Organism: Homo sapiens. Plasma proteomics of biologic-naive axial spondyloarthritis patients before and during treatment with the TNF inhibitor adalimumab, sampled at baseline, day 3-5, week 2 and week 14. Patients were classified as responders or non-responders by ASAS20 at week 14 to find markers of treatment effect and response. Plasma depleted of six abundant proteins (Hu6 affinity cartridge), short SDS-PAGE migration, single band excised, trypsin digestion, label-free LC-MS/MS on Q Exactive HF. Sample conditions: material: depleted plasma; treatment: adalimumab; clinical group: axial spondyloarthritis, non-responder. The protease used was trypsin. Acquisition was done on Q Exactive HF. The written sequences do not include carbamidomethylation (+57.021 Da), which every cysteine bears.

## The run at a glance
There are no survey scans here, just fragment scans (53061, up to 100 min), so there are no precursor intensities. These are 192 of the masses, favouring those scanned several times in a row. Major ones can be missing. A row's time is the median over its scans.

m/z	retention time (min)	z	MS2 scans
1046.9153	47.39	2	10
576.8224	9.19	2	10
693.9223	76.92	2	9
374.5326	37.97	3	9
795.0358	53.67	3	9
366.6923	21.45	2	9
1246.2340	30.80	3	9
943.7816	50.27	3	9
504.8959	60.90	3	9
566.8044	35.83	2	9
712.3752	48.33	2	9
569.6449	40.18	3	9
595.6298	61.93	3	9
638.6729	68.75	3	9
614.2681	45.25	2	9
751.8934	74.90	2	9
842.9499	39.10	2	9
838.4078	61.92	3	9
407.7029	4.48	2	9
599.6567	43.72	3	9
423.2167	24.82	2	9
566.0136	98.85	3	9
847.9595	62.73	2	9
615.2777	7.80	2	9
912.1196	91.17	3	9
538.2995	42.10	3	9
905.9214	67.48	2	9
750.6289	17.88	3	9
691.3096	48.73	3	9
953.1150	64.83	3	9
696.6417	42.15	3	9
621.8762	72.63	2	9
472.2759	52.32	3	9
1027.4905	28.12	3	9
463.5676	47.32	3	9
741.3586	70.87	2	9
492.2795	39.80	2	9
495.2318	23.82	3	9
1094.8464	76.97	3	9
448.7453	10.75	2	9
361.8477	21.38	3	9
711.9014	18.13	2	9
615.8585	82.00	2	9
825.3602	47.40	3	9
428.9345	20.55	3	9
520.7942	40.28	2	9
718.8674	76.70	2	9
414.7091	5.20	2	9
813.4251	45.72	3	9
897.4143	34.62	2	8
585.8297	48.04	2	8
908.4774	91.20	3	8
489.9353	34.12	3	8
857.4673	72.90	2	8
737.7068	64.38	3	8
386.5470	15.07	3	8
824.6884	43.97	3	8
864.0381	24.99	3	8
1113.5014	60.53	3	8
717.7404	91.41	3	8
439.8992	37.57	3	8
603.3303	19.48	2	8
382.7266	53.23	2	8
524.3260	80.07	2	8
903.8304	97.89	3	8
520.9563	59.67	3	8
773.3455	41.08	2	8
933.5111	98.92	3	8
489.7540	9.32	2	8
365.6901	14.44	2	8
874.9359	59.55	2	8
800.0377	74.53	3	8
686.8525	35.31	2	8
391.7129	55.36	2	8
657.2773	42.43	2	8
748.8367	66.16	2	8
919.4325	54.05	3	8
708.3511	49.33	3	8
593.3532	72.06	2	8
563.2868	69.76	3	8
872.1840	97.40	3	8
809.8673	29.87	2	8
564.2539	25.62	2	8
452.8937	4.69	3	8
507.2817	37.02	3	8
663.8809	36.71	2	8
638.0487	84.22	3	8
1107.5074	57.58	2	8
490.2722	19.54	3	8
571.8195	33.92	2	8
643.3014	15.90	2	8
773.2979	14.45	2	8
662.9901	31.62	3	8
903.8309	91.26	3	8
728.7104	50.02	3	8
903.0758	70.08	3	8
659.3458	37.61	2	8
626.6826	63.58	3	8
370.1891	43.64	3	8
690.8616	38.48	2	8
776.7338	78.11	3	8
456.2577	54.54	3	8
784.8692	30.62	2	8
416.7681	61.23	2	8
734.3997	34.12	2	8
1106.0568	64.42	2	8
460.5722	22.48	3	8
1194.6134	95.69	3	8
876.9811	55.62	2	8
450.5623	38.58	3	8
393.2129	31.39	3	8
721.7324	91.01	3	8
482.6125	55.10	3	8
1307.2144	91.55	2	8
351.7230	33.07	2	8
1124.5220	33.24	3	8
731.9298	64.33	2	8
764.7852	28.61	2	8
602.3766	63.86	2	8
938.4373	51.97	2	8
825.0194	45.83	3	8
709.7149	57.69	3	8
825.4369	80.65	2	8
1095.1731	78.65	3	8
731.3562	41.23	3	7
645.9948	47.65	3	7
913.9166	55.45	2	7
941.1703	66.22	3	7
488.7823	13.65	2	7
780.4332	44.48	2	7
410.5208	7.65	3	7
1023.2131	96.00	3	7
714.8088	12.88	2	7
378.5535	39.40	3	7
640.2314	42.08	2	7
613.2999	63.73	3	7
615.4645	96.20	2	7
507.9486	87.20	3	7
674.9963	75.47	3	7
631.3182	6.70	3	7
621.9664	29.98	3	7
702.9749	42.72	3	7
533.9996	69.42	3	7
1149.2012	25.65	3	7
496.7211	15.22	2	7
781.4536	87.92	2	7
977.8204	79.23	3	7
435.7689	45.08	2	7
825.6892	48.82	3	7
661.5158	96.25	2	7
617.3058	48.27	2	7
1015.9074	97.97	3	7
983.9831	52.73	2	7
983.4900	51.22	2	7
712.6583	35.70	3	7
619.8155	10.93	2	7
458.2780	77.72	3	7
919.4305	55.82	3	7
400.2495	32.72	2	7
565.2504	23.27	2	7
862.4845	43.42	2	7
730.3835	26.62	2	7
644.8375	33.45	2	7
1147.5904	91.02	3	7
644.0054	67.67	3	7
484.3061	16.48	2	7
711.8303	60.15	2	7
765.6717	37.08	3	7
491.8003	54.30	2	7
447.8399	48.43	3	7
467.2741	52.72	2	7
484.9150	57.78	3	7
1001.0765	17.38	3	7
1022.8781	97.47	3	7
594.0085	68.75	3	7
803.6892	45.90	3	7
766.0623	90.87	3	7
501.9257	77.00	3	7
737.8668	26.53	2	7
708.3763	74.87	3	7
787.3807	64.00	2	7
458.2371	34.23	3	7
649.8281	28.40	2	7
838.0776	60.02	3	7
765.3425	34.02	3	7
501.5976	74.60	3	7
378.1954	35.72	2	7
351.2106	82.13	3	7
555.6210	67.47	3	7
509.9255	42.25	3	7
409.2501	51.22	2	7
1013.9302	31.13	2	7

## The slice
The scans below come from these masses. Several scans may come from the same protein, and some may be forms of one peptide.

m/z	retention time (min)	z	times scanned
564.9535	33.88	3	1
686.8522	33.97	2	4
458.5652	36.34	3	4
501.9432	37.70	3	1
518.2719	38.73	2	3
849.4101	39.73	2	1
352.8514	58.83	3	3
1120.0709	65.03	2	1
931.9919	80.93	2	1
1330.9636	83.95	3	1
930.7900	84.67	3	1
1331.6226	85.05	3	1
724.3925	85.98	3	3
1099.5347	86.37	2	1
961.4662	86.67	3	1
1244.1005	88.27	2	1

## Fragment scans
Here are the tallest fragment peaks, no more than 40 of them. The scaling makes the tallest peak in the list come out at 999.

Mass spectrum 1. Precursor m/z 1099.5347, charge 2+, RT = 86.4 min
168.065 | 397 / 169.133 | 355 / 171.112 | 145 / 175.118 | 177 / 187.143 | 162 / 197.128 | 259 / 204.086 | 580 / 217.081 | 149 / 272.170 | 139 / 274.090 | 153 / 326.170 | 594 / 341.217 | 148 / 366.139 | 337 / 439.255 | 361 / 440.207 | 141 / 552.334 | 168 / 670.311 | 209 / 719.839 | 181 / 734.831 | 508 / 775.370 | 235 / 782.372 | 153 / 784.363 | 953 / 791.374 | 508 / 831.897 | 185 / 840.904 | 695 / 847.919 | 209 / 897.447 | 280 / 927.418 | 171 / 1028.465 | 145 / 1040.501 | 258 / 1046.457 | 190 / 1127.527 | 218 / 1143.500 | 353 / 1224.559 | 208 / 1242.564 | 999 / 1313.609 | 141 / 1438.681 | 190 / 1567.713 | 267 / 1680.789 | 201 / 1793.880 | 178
Interpreted peaks: 169.133 -> a2 | 171.112 -> VA internal | 197.128 -> b2 | 217.081 -> y2-H2O | 326.170 -> PVE internal | 439.255 -> PVEL internal | 552.334 -> PVELL internal | 670.311 -> b12++ | 719.839 -> b13++ | 775.370 -> b14-H2O++ | 784.363 -> b14++ | 831.897 -> b15-H2O++ | 840.904 -> b15++ | 897.447 -> b16++ | 927.418 -> b8 | 1040.501 -> b9 | 1127.527 -> b10 | 1224.559 -> b11-H2O | 1242.564 -> b11 | 1438.681 -> b13 | 1567.713 -> b14 | 1680.789 -> b15 | 1793.880 -> b16
Possible peptides:
1. VPHTFESELSDPVELLVAES | 0.90

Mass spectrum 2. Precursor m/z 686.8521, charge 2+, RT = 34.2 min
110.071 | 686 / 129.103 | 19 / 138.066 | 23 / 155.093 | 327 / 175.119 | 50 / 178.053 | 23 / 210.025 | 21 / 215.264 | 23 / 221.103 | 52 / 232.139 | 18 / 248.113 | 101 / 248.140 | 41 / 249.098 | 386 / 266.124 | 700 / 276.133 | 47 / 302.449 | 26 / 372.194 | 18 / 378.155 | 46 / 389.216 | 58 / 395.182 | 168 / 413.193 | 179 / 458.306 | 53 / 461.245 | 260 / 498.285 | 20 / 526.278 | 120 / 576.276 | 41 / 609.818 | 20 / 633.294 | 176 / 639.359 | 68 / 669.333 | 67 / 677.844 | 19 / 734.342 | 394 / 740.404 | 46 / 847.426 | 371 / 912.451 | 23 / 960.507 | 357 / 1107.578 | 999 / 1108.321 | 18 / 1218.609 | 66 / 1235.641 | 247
Interpreted peaks: 110.071 -> immonium H | 175.119 -> y1 | 232.139 -> y2 | 248.113 -> b2-H2O | 248.140 -> QF-CO internal | 249.098 -> b2-NH3 | 266.124 -> b2 | 276.133 -> QF internal | 389.216 -> QFL internal | 395.182 -> b3-H2O | 413.193 -> b3 | 461.245 -> y4 | 498.285 -> a4 | 526.278 -> b4 | 576.276 -> y5 | 633.294 -> y6 | 639.359 -> b5 | 677.844 -> p-H2O++ | 734.342 -> y7 | 740.404 -> b6 | 847.426 -> y8 | 912.451 -> b8 | 960.507 -> y9 | 1107.578 -> y10 | 1218.609 -> y11-NH3 | 1235.641 -> y11
Possible peptides:
1. HQFLLTGDTQGR | 0.99

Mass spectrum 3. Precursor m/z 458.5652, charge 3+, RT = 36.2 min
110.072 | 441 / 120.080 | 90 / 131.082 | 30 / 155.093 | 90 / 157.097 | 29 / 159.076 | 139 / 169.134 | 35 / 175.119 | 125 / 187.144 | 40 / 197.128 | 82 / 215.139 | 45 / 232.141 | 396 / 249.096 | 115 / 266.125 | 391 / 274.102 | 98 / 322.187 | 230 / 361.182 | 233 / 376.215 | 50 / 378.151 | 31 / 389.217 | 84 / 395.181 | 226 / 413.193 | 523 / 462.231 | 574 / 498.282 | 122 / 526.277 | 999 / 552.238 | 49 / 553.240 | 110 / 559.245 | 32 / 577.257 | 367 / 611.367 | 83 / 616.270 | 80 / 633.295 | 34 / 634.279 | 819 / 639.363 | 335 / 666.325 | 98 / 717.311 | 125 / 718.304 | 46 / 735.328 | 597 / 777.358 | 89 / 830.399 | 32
Relative to scan 2, the neutral mass is about 0.98 Da heavier. Recurring here: scan 2's b2, b3, b4, b5, y1 and y2. Shifted by that mass: scan 2's y4 to 462.231, y5 to 577.257, y6 to 634.279, y7 to 735.328.
Interpreted peaks: 110.072 -> immonium H | 120.080 -> immonium F | 131.082 -> TG-CO internal | 159.076 -> TG internal | 175.119 -> y1 | 187.144 -> LT-CO internal | 197.128 -> LT-H2O internal | 215.139 -> LT internal | 232.141 -> y2 | 249.096 -> b2-NH3 | 266.125 -> b2 | 274.102 -> TGD internal | 361.182 -> y3 | 389.217 -> QFL internal | 395.181 -> b3-H2O | 413.193 -> b3 | 462.231 -> y4 | 498.282 -> a4 | 526.277 -> b4 | 559.245 -> y5-H2O | 577.257 -> y5 | 611.367 -> a5 | 616.270 -> y6-H2O | 634.279 -> y6 | 639.363 -> b5 | 717.311 -> y7-H2O | 718.304 -> y7-NH3 | 735.328 -> y7 | 830.399 -> y8-H2O
Possible peptides:
1. HQFLLTGDTQ[+0.9840]GR | 0.99

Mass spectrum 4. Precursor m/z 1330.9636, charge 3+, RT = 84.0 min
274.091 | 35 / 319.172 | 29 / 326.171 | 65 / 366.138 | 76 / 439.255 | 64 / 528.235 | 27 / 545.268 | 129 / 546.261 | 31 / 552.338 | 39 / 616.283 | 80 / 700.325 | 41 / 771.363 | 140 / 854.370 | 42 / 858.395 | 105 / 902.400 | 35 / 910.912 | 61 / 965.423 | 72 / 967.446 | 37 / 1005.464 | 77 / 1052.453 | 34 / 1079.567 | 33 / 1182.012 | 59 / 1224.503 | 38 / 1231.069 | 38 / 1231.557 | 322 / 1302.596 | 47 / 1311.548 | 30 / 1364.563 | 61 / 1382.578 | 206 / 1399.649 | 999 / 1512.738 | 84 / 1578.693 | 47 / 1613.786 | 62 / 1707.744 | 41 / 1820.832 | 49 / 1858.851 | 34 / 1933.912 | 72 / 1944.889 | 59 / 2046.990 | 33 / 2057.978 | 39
Interpreted peaks: 319.172 -> y3 | 326.171 -> PVE internal | 439.255 -> PVEL internal | 528.235 -> y5-NH3 | 545.268 -> y5 | 552.338 -> PVELI internal | 616.283 -> y11++ | 700.325 -> y13++ | 771.363 -> y7 | 854.370 -> b16++ | 858.395 -> y8 | 902.400 -> b17-NH3++ | 910.912 -> b17++ | 965.423 -> b8 | 967.446 -> b18++ | 1005.464 -> y9 | 1052.453 -> b9 | 1224.503 -> b11 | 1231.069 -> b23-H2O++ | 1231.557 -> y11 | 1302.596 -> y12 | 1311.548 -> b12 | 1364.563 -> b13-H2O | 1382.578 -> b13 | 1399.649 -> y13 | 1512.738 -> y14 | 1578.693 -> b15 | 1613.786 -> y15 | 1707.744 -> b16 | 1820.832 -> b17 | 1933.912 -> b18 | 1944.889 -> y18 | 2046.990 -> b19 | 2057.978 -> y19
Possible peptides:
1. LHDNQNGWSGDSAPVELILSDETLPAPEFSPEPESGR | 0.99

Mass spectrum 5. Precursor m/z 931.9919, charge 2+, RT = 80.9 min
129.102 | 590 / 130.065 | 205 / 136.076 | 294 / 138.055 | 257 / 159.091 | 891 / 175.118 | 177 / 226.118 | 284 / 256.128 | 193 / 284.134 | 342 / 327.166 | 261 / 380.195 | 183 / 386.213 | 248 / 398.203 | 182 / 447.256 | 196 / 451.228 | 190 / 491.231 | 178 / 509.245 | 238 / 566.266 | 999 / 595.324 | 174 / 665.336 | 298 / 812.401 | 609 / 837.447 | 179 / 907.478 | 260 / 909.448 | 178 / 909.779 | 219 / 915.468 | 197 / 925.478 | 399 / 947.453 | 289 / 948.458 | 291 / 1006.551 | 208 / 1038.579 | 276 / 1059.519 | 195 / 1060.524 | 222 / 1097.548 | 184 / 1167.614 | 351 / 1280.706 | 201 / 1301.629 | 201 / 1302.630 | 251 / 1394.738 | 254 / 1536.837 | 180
Interpreted peaks: 226.118 -> PQ internal | 256.128 -> b3 | 284.134 -> y3 | 327.166 -> b4 | 380.195 -> b5-H2O | 398.203 -> b5 | 451.228 -> b6-H2O | 509.245 -> y5 | 566.266 -> y6 | 665.336 -> y7 | 812.401 -> y8 | 925.478 -> y9 | 1038.579 -> y10 | 1167.614 -> y11 | 1280.706 -> y12 | 1394.738 -> y13
Possible peptides:
1. TPGAAANLELIFVGPQHAG | 0.99

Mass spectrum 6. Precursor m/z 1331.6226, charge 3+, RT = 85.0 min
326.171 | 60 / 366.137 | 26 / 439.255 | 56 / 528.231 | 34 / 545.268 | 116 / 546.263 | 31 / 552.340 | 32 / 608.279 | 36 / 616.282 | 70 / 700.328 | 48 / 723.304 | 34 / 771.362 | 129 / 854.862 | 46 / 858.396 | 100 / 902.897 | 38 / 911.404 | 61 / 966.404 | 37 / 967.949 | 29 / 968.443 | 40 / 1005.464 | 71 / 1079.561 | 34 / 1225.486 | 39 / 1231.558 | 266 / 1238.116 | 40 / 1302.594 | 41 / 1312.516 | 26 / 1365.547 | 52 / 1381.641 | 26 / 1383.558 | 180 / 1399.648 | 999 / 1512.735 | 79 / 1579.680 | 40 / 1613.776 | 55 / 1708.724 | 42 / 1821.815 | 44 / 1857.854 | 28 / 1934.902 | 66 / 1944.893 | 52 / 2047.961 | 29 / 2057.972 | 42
Interpreted peaks: 326.171 -> PVE internal | 439.255 -> PVEL internal | 545.268 -> y5 | 552.340 -> PVELI internal | 608.279 -> b5 | 616.282 -> y11++ | 700.328 -> y13++ | 723.304 -> b6 | 771.362 -> y7 | 854.862 -> b16++ | 858.396 -> y8 | 902.897 -> b17-NH3++ | 911.404 -> b17++ | 966.404 -> b8 | 967.949 -> b18++ | 968.443 -> b18++ isotope | 1005.464 -> y9 | 1225.486 -> b11 | 1231.558 -> y11 | 1302.594 -> y12 | 1312.516 -> b12 | 1365.547 -> b13-H2O | 1381.641 -> y13-H2O | 1383.558 -> b13 | 1399.648 -> y13 | 1512.735 -> y14 | 1579.680 -> b15 | 1613.776 -> y15 | 1708.724 -> b16 | 1821.815 -> b17 | 1857.854 -> y17 | 1934.902 -> b18 | 1944.893 -> y18 | 2047.961 -> b19 | 2057.972 -> y19
Possible peptides:
1. LHDNQN[+0.9840]GWSGDSAPVELILSDETLPAPEFSPEPESGR with an M+1 precursor | 0.90

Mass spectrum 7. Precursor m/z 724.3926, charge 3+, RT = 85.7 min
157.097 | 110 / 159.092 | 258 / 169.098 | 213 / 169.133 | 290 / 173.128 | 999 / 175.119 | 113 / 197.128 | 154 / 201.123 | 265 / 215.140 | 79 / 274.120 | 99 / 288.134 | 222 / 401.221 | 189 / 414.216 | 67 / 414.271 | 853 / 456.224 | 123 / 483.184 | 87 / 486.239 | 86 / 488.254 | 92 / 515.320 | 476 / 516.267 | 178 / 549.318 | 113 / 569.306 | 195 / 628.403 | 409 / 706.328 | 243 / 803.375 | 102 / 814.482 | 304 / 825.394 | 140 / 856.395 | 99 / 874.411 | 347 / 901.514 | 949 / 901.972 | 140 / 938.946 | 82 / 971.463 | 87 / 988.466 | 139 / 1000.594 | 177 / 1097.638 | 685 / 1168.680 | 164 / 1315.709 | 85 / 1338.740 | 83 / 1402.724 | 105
Interpreted peaks: 159.092 -> immonium W | 169.098 -> PA internal | 169.133 -> PV-CO internal | 173.128 -> a2 | 197.128 -> PV internal | 201.123 -> b2 | 215.140 -> IT internal | 274.120 -> SW internal | 288.134 -> PW[+3.9949] internal | 401.221 -> PW[+3.9949]L internal | 414.271 -> y4 | 456.224 -> PAPW[+3.9949] internal | 488.254 -> PW[+3.9949]LS internal | 515.320 -> y5 | 549.318 -> y10++ | 569.306 -> PAPW[+3.9949]L internal | 628.403 -> y6 | 706.328 -> PW[+3.9949]LSM[+15.9949]A internal | 814.482 -> y7 | 901.514 -> y8 | 901.972 -> y16++ | 1000.594 -> y9 | 1097.638 -> y10 | 1168.680 -> y11 | 1315.709 -> y12 | 1338.740 -> y13-CH4SO | 1402.724 -> y13
Possible peptides:
1. SLPAPW[+3.9949]LSM[+15.9949]APVSWITPGLK | 0.85

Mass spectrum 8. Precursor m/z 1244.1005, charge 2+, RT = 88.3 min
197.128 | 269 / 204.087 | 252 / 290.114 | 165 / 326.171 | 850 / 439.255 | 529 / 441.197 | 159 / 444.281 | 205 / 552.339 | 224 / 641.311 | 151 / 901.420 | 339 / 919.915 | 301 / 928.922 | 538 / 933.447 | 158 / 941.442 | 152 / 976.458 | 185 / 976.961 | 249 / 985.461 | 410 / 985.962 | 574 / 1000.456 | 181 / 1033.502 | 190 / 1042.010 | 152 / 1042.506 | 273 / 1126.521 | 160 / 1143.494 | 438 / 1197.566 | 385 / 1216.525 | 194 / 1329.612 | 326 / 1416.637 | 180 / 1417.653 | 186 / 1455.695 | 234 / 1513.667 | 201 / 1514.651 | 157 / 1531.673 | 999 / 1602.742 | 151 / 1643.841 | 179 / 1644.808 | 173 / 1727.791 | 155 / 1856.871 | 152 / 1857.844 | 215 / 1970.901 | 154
Interpreted peaks: 290.114 -> b2 | 326.171 -> PVE internal | 439.255 -> PVEL internal | 441.197 -> DPVE internal | 552.339 -> PVELL internal | 919.915 -> b16-H2O++ | 928.922 -> b16++ | 976.458 -> b17-H2O++ | 976.961 -> b17-H2O++ isotope | 985.461 -> b17++ | 985.962 -> b17++ isotope | 1000.456 -> b8 | 1042.010 -> b18++ | 1042.506 -> b18++ isotope | 1216.525 -> b10 | 1329.612 -> b11 | 1416.637 -> b12 | 1417.653 -> b12 isotope | 1513.667 -> b13-H2O | 1531.673 -> b13 | 1727.791 -> b15
Possible peptides:
1. SW[+15.9949]VPHTFESELSDPVELLVAES | 0.40

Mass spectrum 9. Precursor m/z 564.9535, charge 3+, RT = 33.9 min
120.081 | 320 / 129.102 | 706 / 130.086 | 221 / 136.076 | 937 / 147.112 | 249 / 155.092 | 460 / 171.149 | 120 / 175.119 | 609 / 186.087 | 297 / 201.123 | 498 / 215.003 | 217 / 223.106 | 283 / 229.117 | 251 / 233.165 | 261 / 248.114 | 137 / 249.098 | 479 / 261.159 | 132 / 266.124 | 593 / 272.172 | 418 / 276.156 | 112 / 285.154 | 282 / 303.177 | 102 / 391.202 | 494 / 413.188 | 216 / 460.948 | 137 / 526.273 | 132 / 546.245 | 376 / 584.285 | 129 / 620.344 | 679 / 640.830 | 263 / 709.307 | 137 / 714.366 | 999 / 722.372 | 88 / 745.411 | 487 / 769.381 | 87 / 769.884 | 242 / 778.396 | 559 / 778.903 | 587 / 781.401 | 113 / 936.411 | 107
Compared with scan 3, the neutral mass is about 319.16 Da heavier. Recurring here: scan 3's b2, b3, b4 and y1. Shifted by that mass: that scan's y4 to 781.401 (y6 here).
Interpreted peaks: 120.081 -> immonium F | 136.076 -> immonium Y | 175.119 -> y1 | 233.165 -> FL-CO internal | 248.114 -> b2-H2O | 249.098 -> b2-NH3 | 261.159 -> FL internal | 266.124 -> b2 | 276.156 -> y4++ | 391.202 -> y6++ | 413.188 -> b3 | 526.273 -> b4 | 584.285 -> y10++ | 640.830 -> y11++ | 714.366 -> y12++ | 769.381 -> y13-H2O++ | 769.884 -> y13-NH3++ | 778.396 -> y13++ | 778.903 -> y13++ isotope | 781.401 -> y6 | 936.411 -> y8-NH3
Possible peptides:
1. HQFLLTGDTQ[+0.9840]GRYR | 0.95

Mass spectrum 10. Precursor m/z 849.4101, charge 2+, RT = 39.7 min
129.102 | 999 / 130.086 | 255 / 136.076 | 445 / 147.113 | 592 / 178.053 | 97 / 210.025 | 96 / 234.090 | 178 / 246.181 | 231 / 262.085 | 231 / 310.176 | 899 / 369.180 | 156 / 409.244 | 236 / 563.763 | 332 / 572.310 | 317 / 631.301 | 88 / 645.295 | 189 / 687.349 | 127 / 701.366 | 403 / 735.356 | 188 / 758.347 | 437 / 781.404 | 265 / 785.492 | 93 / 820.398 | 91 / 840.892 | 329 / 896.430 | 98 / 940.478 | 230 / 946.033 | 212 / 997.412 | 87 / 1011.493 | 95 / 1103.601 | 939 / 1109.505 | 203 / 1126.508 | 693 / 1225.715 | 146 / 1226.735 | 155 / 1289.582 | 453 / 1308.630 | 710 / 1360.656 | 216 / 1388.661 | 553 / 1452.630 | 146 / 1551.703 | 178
Interpreted peaks: 129.102 -> y1-H2O | 130.086 -> y1-NH3 | 136.076 -> immonium Y | 147.113 -> y1 | 234.090 -> a2 | 246.181 -> y2 | 262.085 -> b2 | 781.404 -> y7 | 840.892 -> p-NH3++ | 896.430 -> y8 | 1308.630 -> y12 | 1452.630 -> b13 | 1551.703 -> b14
Possible peptides:
1. CTKPDLSN[+0.9840]GYISDVK | 0.80

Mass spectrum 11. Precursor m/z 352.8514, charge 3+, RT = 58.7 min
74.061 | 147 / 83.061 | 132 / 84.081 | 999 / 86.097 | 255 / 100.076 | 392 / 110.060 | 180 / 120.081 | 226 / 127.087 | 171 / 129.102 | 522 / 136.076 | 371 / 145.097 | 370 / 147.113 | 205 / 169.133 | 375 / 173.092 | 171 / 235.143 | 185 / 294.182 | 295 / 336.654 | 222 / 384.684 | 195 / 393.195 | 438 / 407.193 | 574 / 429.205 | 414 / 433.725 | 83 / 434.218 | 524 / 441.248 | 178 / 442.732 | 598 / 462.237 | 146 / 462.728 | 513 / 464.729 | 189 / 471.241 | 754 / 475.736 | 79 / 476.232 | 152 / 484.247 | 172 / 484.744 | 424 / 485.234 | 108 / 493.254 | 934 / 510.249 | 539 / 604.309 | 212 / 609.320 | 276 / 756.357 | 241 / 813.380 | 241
Interpreted peaks: 74.061 -> y1++ | 84.081 -> immonium K-NH3 | 120.081 -> immonium F | 129.102 -> y1-H2O | 147.113 -> y1 | 407.193 -> b7++ | 510.249 -> b4 | 609.320 -> b5 | 756.357 -> b6 | 813.380 -> b7
Possible peptides:
1. FHRS[-18.0106]VM[+15.9949]GPK | 0.80

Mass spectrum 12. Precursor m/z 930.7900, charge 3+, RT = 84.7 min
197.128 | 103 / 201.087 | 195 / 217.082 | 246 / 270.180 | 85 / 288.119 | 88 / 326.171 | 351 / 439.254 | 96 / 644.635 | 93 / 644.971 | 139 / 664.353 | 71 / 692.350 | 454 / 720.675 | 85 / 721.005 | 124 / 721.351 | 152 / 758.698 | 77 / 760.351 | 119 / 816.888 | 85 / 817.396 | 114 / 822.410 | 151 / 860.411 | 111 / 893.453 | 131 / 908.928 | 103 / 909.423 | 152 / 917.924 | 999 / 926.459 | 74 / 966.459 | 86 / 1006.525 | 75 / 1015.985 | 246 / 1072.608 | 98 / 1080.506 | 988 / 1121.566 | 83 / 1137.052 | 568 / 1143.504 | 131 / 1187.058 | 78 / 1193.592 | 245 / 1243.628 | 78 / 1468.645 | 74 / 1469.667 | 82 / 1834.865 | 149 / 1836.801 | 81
Against scan 1, the neutral mass is about 592.29 Da heavier. Shifted by that mass, divided by the ion's charge: that scan's b11 to 1834.865 (b15 here), b12++ to 966.459 (b16++ here), b13++ to 1015.985 (b17++ here), b14++ to 1080.506 (b18++ here), b15++ to 1137.052 (b19++ here).
Interpreted peaks: 197.128 -> VP internal | 201.087 -> AE internal | 217.082 -> y2-H2O | 288.119 -> y3-H2O | 326.171 -> PVE internal | 439.254 -> PVEL internal | 664.353 -> a5 | 692.350 -> b5 | 760.351 -> b12++ | 816.888 -> b13++ | 817.396 -> b13++ isotope | 860.411 -> b14++ | 908.928 -> b15-H2O++ | 909.423 -> b7-NH3 | 917.924 -> b15++ | 926.459 -> b7 | 966.459 -> b16++ | 1015.985 -> b17++ | 1080.506 -> b18++ | 1137.052 -> b19++ | 1193.592 -> b20++ | 1834.865 -> b15
Possible peptides:
1. YRSWVPHTFESELSDPVELLVAES | 0.90

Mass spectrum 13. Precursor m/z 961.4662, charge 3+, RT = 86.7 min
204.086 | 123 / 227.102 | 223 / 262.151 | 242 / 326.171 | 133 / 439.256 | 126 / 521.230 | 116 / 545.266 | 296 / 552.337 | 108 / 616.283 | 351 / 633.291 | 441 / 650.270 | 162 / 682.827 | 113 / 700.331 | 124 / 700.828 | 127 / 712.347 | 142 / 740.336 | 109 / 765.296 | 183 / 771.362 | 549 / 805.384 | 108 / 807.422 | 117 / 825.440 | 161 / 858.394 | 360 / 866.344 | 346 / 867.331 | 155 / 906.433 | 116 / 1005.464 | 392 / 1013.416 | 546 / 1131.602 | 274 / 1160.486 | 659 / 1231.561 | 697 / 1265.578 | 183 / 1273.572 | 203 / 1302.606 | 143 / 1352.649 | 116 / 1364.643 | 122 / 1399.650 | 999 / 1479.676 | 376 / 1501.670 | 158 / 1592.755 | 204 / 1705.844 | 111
Compared with scan 4, the neutral mass is about 1108.49 Da lighter. Recurring here: scan 4's y7, y8, y9, y11, y11++, y12, y13 and y13++. Shifted by that mass: scan 4's b17 to 712.347 (b7 here).
Interpreted peaks: 227.102 -> PE internal | 326.171 -> PVE internal | 439.256 -> PVEL internal | 545.266 -> y5 | 552.337 -> PVELI internal | 616.283 -> y11++ | 700.331 -> y13++ | 700.828 -> y13++ isotope | 712.347 -> b7 | 771.362 -> y7 | 807.422 -> b8-H2O | 825.440 -> b8 | 858.394 -> y8 | 1005.464 -> y9 | 1231.561 -> y11 | 1302.606 -> y12 | 1352.649 -> b13-H2O | 1399.650 -> y13
Possible peptides:
1. DSAPVELILSDETLPAPEFSPEPESGR | 0.90

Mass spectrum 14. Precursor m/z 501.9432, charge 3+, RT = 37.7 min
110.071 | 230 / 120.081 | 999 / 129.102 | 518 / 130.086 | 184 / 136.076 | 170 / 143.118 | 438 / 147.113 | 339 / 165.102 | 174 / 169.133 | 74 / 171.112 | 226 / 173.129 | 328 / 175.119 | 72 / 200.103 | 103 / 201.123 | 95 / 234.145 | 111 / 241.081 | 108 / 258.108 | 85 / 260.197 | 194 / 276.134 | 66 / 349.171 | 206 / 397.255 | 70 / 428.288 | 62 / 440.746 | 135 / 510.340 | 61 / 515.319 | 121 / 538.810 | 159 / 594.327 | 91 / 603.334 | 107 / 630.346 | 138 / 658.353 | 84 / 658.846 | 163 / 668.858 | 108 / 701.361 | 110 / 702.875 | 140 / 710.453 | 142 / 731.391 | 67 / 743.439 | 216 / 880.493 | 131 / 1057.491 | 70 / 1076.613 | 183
Interpreted peaks: 110.071 -> immonium H | 129.102 -> y1-H2O | 130.086 -> y1-NH3 | 143.118 -> a2 | 147.113 -> y1 | 171.112 -> b2 | 200.103 -> AQ internal | 258.108 -> QE internal | 260.197 -> y2 | 428.288 -> y4 | 440.746 -> y8++ | 515.319 -> y5 | 538.810 -> y10++ | 594.327 -> y11-H2O++ | 603.334 -> y11++ | 630.346 -> y6 | 658.353 -> y12-H2O++ | 658.846 -> y12-NH3++ | 702.875 -> y13++ | 743.439 -> y7 | 880.493 -> y8 | 1076.613 -> y10
Possible peptides:
1. VAQEPVHLDSPAIK | 0.99

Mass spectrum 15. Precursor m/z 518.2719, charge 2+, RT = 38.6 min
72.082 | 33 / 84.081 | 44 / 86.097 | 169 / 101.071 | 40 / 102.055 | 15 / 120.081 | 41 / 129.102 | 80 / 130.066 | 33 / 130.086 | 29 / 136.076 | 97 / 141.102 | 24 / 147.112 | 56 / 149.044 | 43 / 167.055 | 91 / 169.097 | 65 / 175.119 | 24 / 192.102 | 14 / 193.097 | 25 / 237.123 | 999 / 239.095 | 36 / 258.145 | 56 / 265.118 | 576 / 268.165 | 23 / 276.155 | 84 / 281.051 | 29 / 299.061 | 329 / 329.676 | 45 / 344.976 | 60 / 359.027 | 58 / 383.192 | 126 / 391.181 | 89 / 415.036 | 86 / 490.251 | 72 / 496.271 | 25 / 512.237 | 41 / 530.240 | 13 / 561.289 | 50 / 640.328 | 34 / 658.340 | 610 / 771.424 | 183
Interpreted peaks: 72.082 -> immonium V | 84.081 -> immonium K-NH3 | 86.097 -> immonium L/I | 102.055 -> immonium E | 129.102 -> y1-H2O | 130.086 -> y1-NH3 | 136.076 -> immonium Y | 141.102 -> PA-CO internal | 147.112 -> y1 | 169.097 -> PA internal | 237.123 -> a2 | 258.145 -> y2-H2O | 265.118 -> b2 | 268.165 -> PAV internal | 276.155 -> y2 | 329.676 -> y6++ | 383.192 -> PAVD internal | 391.181 -> y3 | 490.251 -> y4 | 512.237 -> PAVDE internal | 561.289 -> y5 | 640.328 -> y6-H2O | 658.340 -> y6 | 771.424 -> y7
Possible peptides:
1. TYLPAVDEK | 0.99

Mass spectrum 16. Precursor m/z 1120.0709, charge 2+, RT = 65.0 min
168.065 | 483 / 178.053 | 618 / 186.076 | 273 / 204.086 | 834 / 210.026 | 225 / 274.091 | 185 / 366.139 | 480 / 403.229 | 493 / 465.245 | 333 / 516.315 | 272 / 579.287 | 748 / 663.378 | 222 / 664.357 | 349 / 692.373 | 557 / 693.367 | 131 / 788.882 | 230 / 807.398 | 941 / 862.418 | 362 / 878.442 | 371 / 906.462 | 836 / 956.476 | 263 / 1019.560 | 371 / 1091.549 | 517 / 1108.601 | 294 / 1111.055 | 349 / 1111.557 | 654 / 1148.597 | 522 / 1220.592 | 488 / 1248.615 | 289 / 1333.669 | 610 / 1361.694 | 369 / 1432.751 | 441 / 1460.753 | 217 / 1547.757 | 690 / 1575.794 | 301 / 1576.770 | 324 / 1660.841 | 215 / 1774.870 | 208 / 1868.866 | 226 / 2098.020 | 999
Interpreted peaks: -
Possible peptides: no reliable match

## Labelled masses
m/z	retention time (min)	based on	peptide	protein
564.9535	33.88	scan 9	HQFLLTGDTQ[+0.9840]GRYR	A1BG
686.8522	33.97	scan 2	HQFLLTGDTQGR	A1BG
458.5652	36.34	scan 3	HQFLLTGDTQ[+0.9840]GR	A1BG
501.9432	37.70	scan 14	VAQEPVHLDSPAIK	A1BG
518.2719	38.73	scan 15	TYLPAVDEK	APOC2
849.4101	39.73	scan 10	CTKPDLSN[+0.9840]GYISDVK (uncertain)	F13B, if the peptide is right
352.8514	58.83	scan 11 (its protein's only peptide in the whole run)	FHRS[-18.0106]VM[+15.9949]GPK (uncertain)	HDLBP, if the peptide is right (rests on one peptide)
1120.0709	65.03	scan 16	unassigned	-
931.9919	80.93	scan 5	TPGAAANLELIFVGPQHAG	A1BG
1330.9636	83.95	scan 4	LHDNQNGWSGDSAPVELILSDETLPAPEFSPEPESGR	A1BG
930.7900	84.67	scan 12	YRSWVPHTFESELSDPVELLVAES	A1BG
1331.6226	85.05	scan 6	LHDNQN[+0.9840]GWSGDSAPVELILSDETLPAPEFSPEPESGR with an M+1 precursor	A1BG
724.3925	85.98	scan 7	SLPAPW[+3.9949]LSM[+15.9949]APVSWITPGLK	A1BG
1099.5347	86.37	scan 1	VPHTFESELSDPVELLVAES	A1BG
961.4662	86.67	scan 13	DSAPVELILSDETLPAPEFSPEPESGR	A1BG
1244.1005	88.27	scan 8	SW[+15.9949]VPHTFESELSDPVELLVAES (only a guess)	A1BG, if the peptide is right

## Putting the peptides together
- Scans 1, 2, 3, 4, 5, 6, 7, 9, 12, 13 and 14: 9 peptides of Alpha-1B-glycoprotein (A1BG, P04217). These scans cover residues 65-92, 115-134, 283-319, 448-466 and 472-495 of its 495 residues. Scan 8 may belong here too.